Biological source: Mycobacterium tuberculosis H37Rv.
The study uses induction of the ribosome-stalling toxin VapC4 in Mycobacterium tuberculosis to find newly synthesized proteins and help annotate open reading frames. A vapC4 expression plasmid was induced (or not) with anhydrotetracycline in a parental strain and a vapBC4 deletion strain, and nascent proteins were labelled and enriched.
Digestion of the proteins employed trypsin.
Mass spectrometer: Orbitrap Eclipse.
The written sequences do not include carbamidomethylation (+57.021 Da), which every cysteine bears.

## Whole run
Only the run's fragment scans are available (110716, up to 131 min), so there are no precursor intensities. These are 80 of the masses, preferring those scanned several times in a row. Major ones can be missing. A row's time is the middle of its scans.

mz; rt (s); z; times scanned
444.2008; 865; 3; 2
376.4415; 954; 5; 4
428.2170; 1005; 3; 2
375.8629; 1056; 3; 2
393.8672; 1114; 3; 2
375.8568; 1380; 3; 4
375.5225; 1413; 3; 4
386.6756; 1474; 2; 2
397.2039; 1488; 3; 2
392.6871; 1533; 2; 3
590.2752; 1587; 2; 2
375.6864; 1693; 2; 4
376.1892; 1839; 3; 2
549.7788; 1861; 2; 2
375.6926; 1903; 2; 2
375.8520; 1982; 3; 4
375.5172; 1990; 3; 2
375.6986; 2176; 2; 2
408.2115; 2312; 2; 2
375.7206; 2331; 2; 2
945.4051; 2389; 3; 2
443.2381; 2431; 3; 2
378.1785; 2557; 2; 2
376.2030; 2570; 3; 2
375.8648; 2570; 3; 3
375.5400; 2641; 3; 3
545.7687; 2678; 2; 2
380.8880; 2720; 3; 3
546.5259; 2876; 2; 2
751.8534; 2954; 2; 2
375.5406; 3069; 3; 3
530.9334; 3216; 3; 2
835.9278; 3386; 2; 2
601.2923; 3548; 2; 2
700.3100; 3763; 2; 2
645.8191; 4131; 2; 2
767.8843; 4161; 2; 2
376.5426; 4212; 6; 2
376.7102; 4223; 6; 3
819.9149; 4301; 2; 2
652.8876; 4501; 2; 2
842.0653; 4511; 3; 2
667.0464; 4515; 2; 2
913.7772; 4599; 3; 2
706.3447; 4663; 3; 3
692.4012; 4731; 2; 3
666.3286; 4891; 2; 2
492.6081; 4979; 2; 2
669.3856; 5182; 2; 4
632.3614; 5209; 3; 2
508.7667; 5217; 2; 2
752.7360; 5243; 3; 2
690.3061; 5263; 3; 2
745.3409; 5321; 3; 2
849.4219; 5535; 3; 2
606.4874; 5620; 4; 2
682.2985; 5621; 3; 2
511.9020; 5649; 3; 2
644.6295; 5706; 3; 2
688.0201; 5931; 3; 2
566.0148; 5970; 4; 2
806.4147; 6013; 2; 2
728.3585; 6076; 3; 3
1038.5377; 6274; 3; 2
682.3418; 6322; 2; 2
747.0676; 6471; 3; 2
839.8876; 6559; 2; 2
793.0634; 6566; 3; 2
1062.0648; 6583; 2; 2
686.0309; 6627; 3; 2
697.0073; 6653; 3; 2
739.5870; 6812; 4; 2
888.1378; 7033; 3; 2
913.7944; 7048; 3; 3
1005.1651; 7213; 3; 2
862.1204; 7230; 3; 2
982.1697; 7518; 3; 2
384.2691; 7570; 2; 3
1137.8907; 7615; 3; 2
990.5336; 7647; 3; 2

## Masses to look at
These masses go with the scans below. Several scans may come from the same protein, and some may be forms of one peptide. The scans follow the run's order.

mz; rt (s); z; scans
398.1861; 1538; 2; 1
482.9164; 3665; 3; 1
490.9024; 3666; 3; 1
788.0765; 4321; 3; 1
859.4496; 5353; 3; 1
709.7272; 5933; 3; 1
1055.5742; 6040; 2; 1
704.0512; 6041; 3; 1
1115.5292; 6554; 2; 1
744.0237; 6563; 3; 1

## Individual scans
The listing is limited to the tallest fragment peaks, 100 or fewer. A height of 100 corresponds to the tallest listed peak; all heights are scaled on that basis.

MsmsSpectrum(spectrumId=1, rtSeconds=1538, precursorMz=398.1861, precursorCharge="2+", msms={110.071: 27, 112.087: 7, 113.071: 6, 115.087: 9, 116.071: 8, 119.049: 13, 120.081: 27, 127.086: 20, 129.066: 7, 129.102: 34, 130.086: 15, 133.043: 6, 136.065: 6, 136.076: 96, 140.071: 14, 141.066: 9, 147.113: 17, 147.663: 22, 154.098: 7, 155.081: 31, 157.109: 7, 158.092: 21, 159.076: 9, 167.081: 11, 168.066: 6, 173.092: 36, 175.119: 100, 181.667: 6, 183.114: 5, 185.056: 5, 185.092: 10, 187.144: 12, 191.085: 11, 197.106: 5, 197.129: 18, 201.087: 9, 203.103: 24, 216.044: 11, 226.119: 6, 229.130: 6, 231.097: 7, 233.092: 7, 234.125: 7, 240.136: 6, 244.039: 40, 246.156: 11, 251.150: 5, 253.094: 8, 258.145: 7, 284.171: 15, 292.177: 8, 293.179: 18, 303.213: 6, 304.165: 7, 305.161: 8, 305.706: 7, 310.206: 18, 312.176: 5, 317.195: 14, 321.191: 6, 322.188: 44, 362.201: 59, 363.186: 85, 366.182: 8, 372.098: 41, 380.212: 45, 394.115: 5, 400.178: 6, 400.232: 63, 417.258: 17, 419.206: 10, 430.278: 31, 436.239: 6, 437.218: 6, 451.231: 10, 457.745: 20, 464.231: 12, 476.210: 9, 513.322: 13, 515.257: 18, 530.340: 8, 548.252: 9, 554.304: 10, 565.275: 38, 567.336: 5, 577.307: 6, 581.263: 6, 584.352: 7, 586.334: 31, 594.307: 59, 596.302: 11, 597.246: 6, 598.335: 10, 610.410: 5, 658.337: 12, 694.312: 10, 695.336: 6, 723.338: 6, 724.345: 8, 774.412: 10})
Putative peptide: TETM[Oxidation]AAR (confidence 0.99)
Protein: DNA 3'-5' helicase (Rv3201c, O53347)
Marked peaks:
* 175.12 = y1
* 246.16 = y2
* 317.20 = y3
* 464.23 = y4
* 565.28 = y5
* 694.31 = y6
* 231.10 = b2
* 157.11 = y1-H2O
* 158.09 = y1-NH3
* 229.13 = y2-NH3
* 400.23 = y4-CH4SO
* 548.25 = y5-NH3
* 203.10 = a2
* 112.09 = immonium R-NH3

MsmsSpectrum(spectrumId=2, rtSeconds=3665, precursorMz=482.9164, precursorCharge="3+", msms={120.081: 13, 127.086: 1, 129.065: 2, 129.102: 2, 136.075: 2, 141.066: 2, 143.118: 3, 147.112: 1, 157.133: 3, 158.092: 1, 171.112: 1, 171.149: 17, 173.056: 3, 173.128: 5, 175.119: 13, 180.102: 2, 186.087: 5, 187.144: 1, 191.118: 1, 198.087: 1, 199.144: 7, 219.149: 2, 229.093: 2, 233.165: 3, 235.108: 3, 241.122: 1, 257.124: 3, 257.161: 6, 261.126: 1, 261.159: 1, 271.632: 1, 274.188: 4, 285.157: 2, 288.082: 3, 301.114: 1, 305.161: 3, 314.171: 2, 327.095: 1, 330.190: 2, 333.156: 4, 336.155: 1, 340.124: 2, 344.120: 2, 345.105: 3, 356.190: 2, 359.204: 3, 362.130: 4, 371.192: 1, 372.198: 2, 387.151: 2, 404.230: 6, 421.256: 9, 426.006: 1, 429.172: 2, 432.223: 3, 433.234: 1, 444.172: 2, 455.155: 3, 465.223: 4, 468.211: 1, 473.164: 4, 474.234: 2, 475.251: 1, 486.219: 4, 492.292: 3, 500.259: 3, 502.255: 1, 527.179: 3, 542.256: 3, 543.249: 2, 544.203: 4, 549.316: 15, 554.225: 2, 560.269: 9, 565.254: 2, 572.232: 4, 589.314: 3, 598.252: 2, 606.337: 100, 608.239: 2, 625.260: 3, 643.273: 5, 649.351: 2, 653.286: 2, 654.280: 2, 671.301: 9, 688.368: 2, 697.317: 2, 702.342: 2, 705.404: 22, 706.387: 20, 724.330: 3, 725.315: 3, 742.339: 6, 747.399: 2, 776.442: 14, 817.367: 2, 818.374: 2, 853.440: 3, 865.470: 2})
Putative peptide: VVDGDGQAVGGAFVR (confidence 0.99)
Protein: Uncharacterized protein Rv0814c (sseC2, P0CG95)
Marked peaks:
* 175.12 = y1
* 274.19 = y2
* 421.26 = y3
* 492.29 = y4
* 549.32 = y5
* 606.34 = y6
* 705.40 = y7
* 776.44 = y8
* 199.14 = b2
* 314.17 = b3
* 371.19 = b4
* 486.22 = b5
* 543.25 = b6
* 671.30 = b7
* 742.34 = b8
* 158.09 = y1-NH3
* 257.16 = y2-NH3
* 404.23 = y3-NH3
* 589.31 = y6-NH3
* 468.21 = b5-H2O
* 653.29 = b7-H2O
* 654.28 = b7-NH3
* 724.33 = b8-H2O
* 725.32 = b8-NH3
* 171.15 = a2
* 129.07 = int GA
* 143.12 = int AV-CO
* 171.11 = int AV
* 173.06 = int DG
* 186.09 = int GQ
* 257.12 = int GQA
* 285.16 = int AVGG
* 288.08 = int DGD
* 301.11 = int DGQ
* 333.16 = int GGAF
* 345.11 = int DGDG
* 356.19 = int GQAV
* 387.15 = int VDGD
* 120.08 = immonium F

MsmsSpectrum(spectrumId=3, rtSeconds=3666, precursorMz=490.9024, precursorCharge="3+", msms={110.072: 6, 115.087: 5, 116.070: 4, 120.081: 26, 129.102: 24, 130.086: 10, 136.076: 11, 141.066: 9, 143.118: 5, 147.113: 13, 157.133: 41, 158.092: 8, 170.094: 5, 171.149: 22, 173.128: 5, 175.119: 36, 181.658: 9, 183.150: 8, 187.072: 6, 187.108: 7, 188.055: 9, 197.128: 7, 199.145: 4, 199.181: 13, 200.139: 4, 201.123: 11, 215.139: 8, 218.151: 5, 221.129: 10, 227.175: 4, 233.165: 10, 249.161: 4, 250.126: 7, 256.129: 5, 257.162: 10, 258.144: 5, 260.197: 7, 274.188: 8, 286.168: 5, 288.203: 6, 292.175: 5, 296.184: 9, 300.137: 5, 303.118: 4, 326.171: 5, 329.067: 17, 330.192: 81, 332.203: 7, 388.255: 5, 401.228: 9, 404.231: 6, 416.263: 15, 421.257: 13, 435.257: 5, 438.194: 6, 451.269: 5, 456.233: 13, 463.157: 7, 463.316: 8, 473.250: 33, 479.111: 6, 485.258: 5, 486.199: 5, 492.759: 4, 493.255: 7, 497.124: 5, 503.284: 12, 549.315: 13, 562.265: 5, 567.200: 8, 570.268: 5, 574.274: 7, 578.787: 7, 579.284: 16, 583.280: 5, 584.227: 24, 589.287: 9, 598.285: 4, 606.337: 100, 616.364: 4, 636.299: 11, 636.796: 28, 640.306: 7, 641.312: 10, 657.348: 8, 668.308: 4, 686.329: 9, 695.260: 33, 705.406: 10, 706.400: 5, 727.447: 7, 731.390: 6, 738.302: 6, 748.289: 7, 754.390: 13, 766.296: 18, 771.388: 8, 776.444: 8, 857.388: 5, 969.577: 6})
Compared with scan 2, this peptide measures about 23.96 Da heavier. The peaks in common include that scan's b2, y1, y2, y3, y5, y6, y7 and y8. Moved by the same mass: scan 2's b6 to 567.20, b7 to 695.26, b8 to 766.30.
Putative peptide: VVDGDGQAVGGAFVR and an aluminium ion in place of three protons (+23.958 Da), position not fixed by the fragments (confidence 0.90)
Protein: Uncharacterized protein Rv0814c (sseC2, P0CG95)
Marked peaks:
* 175.12 = y1
* 274.19 = y2
* 421.26 = y3
* 549.32 = y5
* 606.34 = y6
* 705.41 = y7
* 776.44 = y8
* 199.15 = b2
* 567.20 = b6
* 695.26 = b7
* 766.30 = b8
* 158.09 = y1-NH3
* 257.16 = y2-NH3
* 404.23 = y3-NH3
* 748.29 = b8-H2O
* 171.15 = a2
* 738.30 = a8
* 120.08 = immonium F

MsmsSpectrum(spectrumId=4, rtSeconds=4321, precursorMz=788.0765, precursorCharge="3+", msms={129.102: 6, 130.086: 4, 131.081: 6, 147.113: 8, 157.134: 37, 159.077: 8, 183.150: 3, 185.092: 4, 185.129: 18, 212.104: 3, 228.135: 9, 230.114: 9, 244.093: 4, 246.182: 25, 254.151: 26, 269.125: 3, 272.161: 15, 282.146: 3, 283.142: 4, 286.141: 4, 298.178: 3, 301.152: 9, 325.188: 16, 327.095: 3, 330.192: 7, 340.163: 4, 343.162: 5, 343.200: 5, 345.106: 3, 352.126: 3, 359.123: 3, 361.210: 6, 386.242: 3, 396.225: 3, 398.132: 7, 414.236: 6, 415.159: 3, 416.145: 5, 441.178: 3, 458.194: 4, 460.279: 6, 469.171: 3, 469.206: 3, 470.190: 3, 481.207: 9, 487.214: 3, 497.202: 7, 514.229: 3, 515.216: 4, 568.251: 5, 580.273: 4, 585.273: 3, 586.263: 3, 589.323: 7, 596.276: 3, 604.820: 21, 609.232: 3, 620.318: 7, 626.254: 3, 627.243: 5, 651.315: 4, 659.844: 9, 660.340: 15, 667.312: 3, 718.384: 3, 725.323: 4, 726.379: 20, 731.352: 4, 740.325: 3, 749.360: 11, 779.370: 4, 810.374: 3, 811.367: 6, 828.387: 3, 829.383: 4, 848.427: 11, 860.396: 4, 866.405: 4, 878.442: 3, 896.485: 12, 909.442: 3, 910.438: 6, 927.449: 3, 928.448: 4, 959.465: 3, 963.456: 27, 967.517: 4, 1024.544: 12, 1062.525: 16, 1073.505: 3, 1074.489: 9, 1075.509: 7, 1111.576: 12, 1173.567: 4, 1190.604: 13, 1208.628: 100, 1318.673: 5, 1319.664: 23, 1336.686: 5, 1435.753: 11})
Putative peptide: ALSAAGNGDAVVQPSGAGIHEVDVK (confidence 0.90)
Protein: Uncharacterized protein Rv0814c (sseC2, P0CG95)
Marked peaks:
* 147.11 = y1
* 246.18 = y2
* 361.21 = y3
* 460.28 = y4
* 589.32 = y5
* 726.38 = y6
* 896.49 = y8
* 967.52 = y9
* 1024.54 = y10
* 1111.58 = y11
* 1208.63 = y12
* 604.82 = y12++
* 1336.69 = y13
* 1435.75 = y14
* 718.38 = y14++
* 185.13 = b2
* 272.16 = b3
* 343.20 = b4
* 414.24 = b5
* 828.39 = b10
* 927.45 = b11
* 129.10 = y1-H2O
* 130.09 = y1-NH3
* 1318.67 = y13-H2O
* 1319.66 = y13-NH3
* 659.84 = y13-H2O++
* 660.34 = y13-NH3++
* 254.15 = b3-H2O
* 325.19 = b4-H2O
* 396.23 = b5-H2O
* 740.33 = b9-NH3
* 810.37 = b10-H2O
* 811.37 = b10-NH3
* 909.44 = b11-H2O
* 910.44 = b11-NH3
* 878.44 = b20-H2O++
* 157.13 = a2
* 386.24 = a5
* 131.08 = int SA-CO
* 159.08 = int SA
* 185.09 = int PS
* 212.10 = int SAA-H2O
* 228.14 = int VQ
* 230.11 = int SAA
* 244.09 = int GDA
* 286.14 = int DAV
* 343.16 = int GDAV
* 481.21 = int HEVD

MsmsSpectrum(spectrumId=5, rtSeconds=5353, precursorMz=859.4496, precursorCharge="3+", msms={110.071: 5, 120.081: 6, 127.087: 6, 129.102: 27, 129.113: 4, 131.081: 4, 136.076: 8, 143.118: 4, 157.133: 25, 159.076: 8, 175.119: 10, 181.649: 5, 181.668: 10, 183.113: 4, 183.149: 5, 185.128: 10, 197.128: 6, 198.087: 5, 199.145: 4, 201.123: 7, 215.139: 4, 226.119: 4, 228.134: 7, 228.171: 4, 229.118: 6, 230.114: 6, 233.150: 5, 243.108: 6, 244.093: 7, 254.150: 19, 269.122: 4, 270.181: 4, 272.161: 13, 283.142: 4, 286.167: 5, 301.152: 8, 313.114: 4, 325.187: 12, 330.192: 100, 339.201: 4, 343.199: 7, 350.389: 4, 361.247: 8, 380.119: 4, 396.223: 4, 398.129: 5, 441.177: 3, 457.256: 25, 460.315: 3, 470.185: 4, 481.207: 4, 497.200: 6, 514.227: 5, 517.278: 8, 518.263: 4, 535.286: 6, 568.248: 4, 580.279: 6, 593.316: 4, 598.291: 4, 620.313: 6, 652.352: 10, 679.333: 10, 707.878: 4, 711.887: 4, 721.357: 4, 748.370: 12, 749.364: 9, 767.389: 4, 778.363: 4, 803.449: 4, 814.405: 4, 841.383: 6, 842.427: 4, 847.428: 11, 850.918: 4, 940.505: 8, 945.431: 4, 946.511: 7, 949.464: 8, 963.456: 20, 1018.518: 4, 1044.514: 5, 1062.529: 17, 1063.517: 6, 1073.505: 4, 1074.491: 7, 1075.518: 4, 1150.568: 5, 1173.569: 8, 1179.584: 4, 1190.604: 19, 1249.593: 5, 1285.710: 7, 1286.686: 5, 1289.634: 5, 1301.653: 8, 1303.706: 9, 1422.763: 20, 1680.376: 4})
Compared with scan 4, this peptide measures about 214.12 Da heavier. Recurring here: scan 4's b2, b3 and b4. Moved by the same mass, divided by the ion's charge: that scan's y5 to 803.45 (y7 here), y6 to 940.51 (y8 here), y12 to 1422.76 (y14 here), y12++ to 711.89 (y14++ here).
Putative peptide: ALSAAGNGDAVVQPSGAGIHEVDVKIT (confidence 0.90)
Protein: Uncharacterized protein Rv0814c (sseC2, P0CG95)
Marked peaks:
* 233.15 = y2
* 361.25 = y3
* 460.32 = y4
* 803.45 = y7
* 940.51 = y8
* 1422.76 = y14
* 711.89 = y14++
* 185.13 = b2
* 272.16 = b3
* 343.20 = b4
* 215.14 = y2-H2O
* 767.39 = y15-NH3++
* 254.15 = b3-H2O
* 325.19 = b4-H2O
* 396.22 = b5-H2O
* 157.13 = a2
* 110.07 = immonium H

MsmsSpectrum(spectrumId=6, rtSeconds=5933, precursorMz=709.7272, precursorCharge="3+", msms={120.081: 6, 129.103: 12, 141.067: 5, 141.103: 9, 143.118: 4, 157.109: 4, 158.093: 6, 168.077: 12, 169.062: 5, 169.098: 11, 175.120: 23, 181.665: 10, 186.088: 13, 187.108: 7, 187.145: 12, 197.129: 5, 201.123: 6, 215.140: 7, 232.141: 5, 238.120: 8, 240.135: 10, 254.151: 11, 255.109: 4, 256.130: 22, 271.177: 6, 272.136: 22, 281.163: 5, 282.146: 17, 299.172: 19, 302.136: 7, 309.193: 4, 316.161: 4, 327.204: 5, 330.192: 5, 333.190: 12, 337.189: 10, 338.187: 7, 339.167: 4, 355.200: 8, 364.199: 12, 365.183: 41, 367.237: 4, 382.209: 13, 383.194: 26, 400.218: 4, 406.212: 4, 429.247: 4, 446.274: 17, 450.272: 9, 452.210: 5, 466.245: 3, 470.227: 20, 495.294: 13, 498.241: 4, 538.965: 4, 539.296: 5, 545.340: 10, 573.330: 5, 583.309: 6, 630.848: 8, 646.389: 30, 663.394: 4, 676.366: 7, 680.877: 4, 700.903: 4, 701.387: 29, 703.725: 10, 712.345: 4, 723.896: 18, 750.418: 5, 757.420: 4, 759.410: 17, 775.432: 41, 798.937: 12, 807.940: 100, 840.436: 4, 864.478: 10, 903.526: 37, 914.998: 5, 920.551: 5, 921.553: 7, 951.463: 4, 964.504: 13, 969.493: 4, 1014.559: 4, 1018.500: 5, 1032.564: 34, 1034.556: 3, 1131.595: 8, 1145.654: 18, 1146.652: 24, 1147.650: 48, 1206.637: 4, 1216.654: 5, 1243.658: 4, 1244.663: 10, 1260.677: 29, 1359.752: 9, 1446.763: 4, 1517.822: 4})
Putative peptide: QGLTLPASVDLEKETVITGR (confidence 0.99)
Protein: Uncharacterized protein Rv0814c (sseC2, P0CG95)
Marked peaks:
* 175.12 = y1
* 232.14 = y2
* 333.19 = y3
* 446.27 = y4
* 545.34 = y5
* 646.39 = y6
* 775.43 = y7
* 903.53 = y8
* 1032.56 = y9
* 1145.65 = y10
* 573.33 = y10++
* 1260.68 = y11
* 630.85 = y11++
* 1359.75 = y12
* 1446.76 = y13
* 723.90 = y13++
* 1517.82 = y14
* 759.41 = y14++
* 807.94 = y15++
* 864.48 = y16++
* 915.00 = y17++
* 186.09 = b2
* 299.17 = b3
* 400.22 = b4
* 157.11 = y1-H2O
* 316.16 = y3-NH3
* 429.25 = y4-NH3
* 757.42 = y7-H2O
* 1014.56 = y9-H2O
* 1243.66 = y11-NH3
* 798.94 = y15-H2O++
* 168.08 = b2-H2O
* 169.06 = b2-NH3
* 281.16 = b3-H2O
* 282.15 = b3-NH3
* 382.21 = b4-H2O
* 383.19 = b4-NH3
* 495.29 = b5-H2O
* 663.39 = b7-H2O
* 750.42 = b8-H2O
* 964.50 = b10-H2O
* 1206.64 = b12-H2O
* 158.09 = a2
* 271.18 = a3
* 703.73 = p-H2O+++
* 141.10 = int PA-CO
* 169.10 = int PA
* 187.11 = int SV
* 187.15 = int LT-CO
* 197.13 = int LT-H2O
* 201.12 = int TV
* 215.14 = int LT
* 238.12 = int PAS-H2O
* 256.13 = int PAS
* 302.14 = int SVD
* 355.20 = int PASV
* 470.23 = int PASVD
* 583.31 = int PASVDL
* 1146.65 = y10 iso1

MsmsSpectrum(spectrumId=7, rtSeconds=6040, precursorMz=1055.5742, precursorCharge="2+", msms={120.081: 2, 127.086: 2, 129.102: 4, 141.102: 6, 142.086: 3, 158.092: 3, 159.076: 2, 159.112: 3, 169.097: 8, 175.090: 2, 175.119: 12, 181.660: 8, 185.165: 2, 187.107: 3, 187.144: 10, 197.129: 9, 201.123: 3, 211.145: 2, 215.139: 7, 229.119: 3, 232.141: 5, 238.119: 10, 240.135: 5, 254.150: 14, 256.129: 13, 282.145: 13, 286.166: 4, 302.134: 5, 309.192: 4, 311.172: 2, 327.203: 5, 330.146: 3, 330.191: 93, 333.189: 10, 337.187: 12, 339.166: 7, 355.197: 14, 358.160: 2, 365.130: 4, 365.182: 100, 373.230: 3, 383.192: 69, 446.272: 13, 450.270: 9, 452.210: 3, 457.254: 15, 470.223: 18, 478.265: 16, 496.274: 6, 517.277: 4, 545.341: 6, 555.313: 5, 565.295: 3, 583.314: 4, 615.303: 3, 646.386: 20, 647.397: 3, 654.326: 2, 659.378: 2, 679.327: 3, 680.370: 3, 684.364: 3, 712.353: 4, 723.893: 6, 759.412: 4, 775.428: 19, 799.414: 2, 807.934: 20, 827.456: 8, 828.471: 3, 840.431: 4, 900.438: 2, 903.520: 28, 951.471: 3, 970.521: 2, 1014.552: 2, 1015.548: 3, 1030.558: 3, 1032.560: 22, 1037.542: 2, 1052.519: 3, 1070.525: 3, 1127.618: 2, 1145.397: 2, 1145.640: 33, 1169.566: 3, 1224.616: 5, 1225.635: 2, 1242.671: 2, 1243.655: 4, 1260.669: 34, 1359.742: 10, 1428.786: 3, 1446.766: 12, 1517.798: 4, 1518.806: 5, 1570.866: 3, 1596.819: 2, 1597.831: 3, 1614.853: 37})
Compared with scan 6, this peptide measures about 17.03 Da lighter. Shared peaks include scan 6's y10, y11, y12, y13, y13++, y14, y14++ and y15++. Shifted by that mass: that scan's b3 to 282.15, b4 to 383.19.
Putative peptide: [Gln->pyro-Glu]-QGLTLPASVDLEKETVITGR (confidence 0.99)
Protein: Uncharacterized protein Rv0814c (sseC2, P0CG95)
Marked peaks:
* 175.12 = y1
* 232.14 = y2
* 333.19 = y3
* 446.27 = y4
* 545.34 = y5
* 646.39 = y6
* 775.43 = y7
* 903.52 = y8
* 1032.56 = y9
* 1145.64 = y10
* 1260.67 = y11
* 1359.74 = y12
* 680.37 = y12++
* 1446.77 = y13
* 723.89 = y13++
* 1517.80 = y14
* 759.41 = y14++
* 1614.85 = y15
* 807.93 = y15++
* 282.15 = b3
* 383.19 = b4
* 496.27 = b5
* 158.09 = y1-NH3
* 1014.55 = y9-H2O
* 1015.55 = y9-NH3
* 1242.67 = y11-H2O
* 1243.66 = y11-NH3
* 1428.79 = y13-H2O
* 1597.83 = y15-NH3
* 799.41 = y15-NH3++
* 365.18 = b4-H2O
* 478.27 = b5-H2O
* 254.15 = a3
* 355.20 = a4
* 141.10 = int PA-CO
* 159.08 = int AS
* 159.11 = int SV-CO
* 169.10 = int PA
* 187.11 = int SV
* 187.14 = int LT-CO
* 197.13 = int LT-H2O
* 201.12 = int TV
* 211.15 = int LP
* 215.14 = int LT
* 229.12 = int DL
* 238.12 = int PAS-H2O
* 256.13 = int PAS
* 302.13 = int SVD
* 358.16 = int DLE
* 470.22 = int PASVD
* 1518.81 = y14 iso1

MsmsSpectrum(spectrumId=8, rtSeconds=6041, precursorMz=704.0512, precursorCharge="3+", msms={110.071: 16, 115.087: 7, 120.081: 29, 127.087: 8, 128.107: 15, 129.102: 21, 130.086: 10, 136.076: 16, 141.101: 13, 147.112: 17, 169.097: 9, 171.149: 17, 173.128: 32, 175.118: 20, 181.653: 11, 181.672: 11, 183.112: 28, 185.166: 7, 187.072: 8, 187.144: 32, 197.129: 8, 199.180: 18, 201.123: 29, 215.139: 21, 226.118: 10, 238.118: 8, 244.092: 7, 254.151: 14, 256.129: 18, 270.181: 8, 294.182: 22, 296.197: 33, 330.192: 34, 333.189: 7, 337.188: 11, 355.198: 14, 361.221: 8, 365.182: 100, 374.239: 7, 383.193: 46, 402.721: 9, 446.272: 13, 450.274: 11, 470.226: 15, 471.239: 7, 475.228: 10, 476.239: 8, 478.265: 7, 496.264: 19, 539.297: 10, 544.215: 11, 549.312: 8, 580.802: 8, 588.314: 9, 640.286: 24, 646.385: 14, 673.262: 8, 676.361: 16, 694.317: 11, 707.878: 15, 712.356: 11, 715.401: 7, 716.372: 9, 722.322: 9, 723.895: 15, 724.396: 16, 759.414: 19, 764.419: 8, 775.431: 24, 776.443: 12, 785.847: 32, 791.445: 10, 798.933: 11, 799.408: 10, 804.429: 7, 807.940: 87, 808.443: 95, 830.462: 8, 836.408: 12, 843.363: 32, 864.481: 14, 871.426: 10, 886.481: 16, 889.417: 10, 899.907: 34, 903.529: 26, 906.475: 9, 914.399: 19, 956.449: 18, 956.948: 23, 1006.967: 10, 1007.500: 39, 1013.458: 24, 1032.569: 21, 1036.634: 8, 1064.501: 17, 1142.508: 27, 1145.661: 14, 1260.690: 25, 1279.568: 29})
The same neutral mass as scan 7, at another charge and at about the same time. Recurring here: that scan's y7, y8, y9, y10, y11, y13++, y14++ and y15++.
Putative peptide: [Gln->pyro-Glu]-QGLTLPASVDLEKETVITGR (confidence 0.99)
Protein: Uncharacterized protein Rv0814c (sseC2, P0CG95)
Marked peaks:
* 175.12 = y1
* 333.19 = y3
* 446.27 = y4
* 646.39 = y6
* 775.43 = y7
* 903.53 = y8
* 1032.57 = y9
* 1145.66 = y10
* 1260.69 = y11
* 723.90 = y13++
* 759.41 = y14++
* 807.94 = y15++
* 864.48 = y16++
* 383.19 = b4
* 798.93 = y15-H2O++
* 365.18 = b4-H2O
* 478.27 = b5-H2O
* 254.15 = a3
* 355.20 = a4
* 238.12 = int PAS-H2O
* 256.13 = int PAS
* 470.23 = int PASVD
* 724.40 = y13++ iso1
* 808.44 = y15++ iso1
Likely also present: VTLLDGAYHEVDSSEMAFK (3+), giving y1 147.11, b2 201.12, y2 294.18, y4 496.26, y8 914.40, y9 1013.46, y10 1142.51, y11 1279.57

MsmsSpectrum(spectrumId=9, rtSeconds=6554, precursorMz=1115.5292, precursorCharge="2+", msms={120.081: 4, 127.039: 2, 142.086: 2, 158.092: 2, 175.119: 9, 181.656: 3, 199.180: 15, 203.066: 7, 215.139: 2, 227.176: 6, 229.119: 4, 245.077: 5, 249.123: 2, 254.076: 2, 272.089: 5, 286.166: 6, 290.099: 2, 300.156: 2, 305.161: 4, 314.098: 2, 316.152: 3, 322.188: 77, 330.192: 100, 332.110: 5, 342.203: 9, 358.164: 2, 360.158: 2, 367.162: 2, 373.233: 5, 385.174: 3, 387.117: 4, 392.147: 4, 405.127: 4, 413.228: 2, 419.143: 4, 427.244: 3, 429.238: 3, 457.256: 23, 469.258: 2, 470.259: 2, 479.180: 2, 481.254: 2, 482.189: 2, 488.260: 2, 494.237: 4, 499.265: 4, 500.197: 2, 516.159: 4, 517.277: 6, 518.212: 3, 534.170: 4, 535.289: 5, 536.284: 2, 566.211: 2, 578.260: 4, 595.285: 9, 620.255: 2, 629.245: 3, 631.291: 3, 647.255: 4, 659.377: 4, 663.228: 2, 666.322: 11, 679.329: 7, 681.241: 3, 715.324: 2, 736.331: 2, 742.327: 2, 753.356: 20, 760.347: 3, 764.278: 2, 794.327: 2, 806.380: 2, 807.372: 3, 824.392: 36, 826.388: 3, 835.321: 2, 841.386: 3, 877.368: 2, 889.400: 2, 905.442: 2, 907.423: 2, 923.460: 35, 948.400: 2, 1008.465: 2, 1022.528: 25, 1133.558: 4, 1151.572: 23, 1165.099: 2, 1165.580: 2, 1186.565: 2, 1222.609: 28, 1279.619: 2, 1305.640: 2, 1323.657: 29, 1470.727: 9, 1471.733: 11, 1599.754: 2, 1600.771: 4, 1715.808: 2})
Putative peptide: LLDSSDEFTAEVVASATGDFR (confidence 0.99)
Protein: Uncharacterized protein Rv0814c (sseC2, P0CG95)
Marked peaks:
* 175.12 = y1
* 322.19 = y2
* 494.24 = y4
* 595.29 = y5
* 666.32 = y6
* 753.36 = y7
* 824.39 = y8
* 923.46 = y9
* 1022.53 = y10
* 1151.57 = y11
* 1222.61 = y12
* 1323.66 = y13
* 1470.73 = y14
* 227.18 = b2
* 342.20 = b3
* 429.24 = b4
* 631.29 = b6
* 158.09 = y1-NH3
* 305.16 = y2-NH3
* 578.26 = y5-NH3
* 736.33 = y7-NH3
* 806.38 = y8-H2O
* 807.37 = y8-NH3
* 905.44 = y9-H2O
* 1133.56 = y11-H2O
* 1305.64 = y13-H2O
* 742.33 = b7-H2O
* 889.40 = b8-H2O
* 199.18 = a2
* 203.07 = int DS
* 229.12 = int LD
* 245.08 = int DE
* 249.12 = int FT
* 272.09 = int DSS-H2O
* 290.10 = int DSS
* 300.16 = int AEV
* 314.10 = int SDE-H2O
* 316.15 = int LDS
* 332.11 = int SDE
* 392.15 = int DEF
* 405.13 = int DSSD
* 419.14 = int SSDE
* 479.18 = int SDEF
* 120.08 = immonium F
* 1471.73 = y14 iso1

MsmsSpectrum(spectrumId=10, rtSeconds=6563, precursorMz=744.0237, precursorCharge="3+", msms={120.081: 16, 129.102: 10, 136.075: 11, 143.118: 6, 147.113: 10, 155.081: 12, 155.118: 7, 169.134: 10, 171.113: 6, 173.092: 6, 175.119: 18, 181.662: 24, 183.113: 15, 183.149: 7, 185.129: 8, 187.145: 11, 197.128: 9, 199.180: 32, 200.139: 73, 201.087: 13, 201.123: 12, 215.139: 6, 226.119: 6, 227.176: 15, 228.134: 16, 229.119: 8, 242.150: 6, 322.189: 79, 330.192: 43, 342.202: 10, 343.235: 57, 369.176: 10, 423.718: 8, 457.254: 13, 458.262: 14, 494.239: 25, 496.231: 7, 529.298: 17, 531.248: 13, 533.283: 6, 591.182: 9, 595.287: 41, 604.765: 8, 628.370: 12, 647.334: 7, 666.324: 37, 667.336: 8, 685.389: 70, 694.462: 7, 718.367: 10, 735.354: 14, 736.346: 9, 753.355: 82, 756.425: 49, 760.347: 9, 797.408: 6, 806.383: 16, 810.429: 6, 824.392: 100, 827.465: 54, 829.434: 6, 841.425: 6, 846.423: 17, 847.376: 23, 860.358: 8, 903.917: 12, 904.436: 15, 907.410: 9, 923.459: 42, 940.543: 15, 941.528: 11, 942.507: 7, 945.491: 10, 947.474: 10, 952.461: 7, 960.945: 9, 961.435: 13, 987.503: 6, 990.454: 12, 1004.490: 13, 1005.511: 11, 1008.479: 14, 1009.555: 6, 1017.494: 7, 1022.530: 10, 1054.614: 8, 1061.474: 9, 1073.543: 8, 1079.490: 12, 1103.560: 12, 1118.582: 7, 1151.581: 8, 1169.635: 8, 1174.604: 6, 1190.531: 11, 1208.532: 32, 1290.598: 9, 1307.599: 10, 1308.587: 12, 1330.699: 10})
The same neutral mass as scan 9, at another charge and at about the same time. Recurring here: that scan's y4, y5, y6, y7, y8, y9, y10 and y11.
Putative peptide: LLDSSDEFTAEVVASATGDFR (confidence 0.99)
Protein: Uncharacterized protein Rv0814c (sseC2, P0CG95)
Marked peaks:
* 175.12 = y1
* 322.19 = y2
* 494.24 = y4
* 595.29 = y5
* 666.32 = y6
* 753.36 = y7
* 824.39 = y8
* 923.46 = y9
* 1022.53 = y10
* 1151.58 = y11
* 227.18 = b2
* 342.20 = b3
* 760.35 = b7
* 907.41 = b8
* 1079.49 = b10
* 1208.53 = b11
* 1307.60 = b12
* 735.35 = y7-H2O
* 806.38 = y8-H2O
* 1005.51 = y10-NH3
* 990.45 = b9-H2O
* 1061.47 = b10-H2O
* 1190.53 = b11-H2O
* 199.18 = a2
* 120.08 = immonium F

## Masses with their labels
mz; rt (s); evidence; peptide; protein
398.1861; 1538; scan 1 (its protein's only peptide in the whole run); TETM[Oxidation]AAR; DNA 3'-5' helicase (O53347) (rests on one peptide)
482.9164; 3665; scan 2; VVDGDGQAVGGAFVR; sseC2
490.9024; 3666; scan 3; VVDGDGQAVGGAFVR plus an aluminium ion in place of three protons (+23.958 Da), site not determined; sseC2
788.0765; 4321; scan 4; ALSAAGNGDAVVQPSGAGIHEVDVK; sseC2
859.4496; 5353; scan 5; ALSAAGNGDAVVQPSGAGIHEVDVKIT; sseC2
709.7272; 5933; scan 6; QGLTLPASVDLEKETVITGR; sseC2
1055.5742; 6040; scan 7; [Gln->pyro-Glu]-QGLTLPASVDLEKETVITGR; sseC2
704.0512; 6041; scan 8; [Gln->pyro-Glu]-QGLTLPASVDLEKETVITGR; sseC2
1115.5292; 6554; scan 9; LLDSSDEFTAEVVASATGDFR; sseC2
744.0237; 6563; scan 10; LLDSSDEFTAEVVASATGDFR; sseC2

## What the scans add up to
- Scans 2, 3, 4, 5, 6, 7, 8, 9 and 10: 5 peptides of Uncharacterized protein Rv0814c (sseC2, P0CG95). These scans cover residues 7-62 and 74-100 of its 100 residues.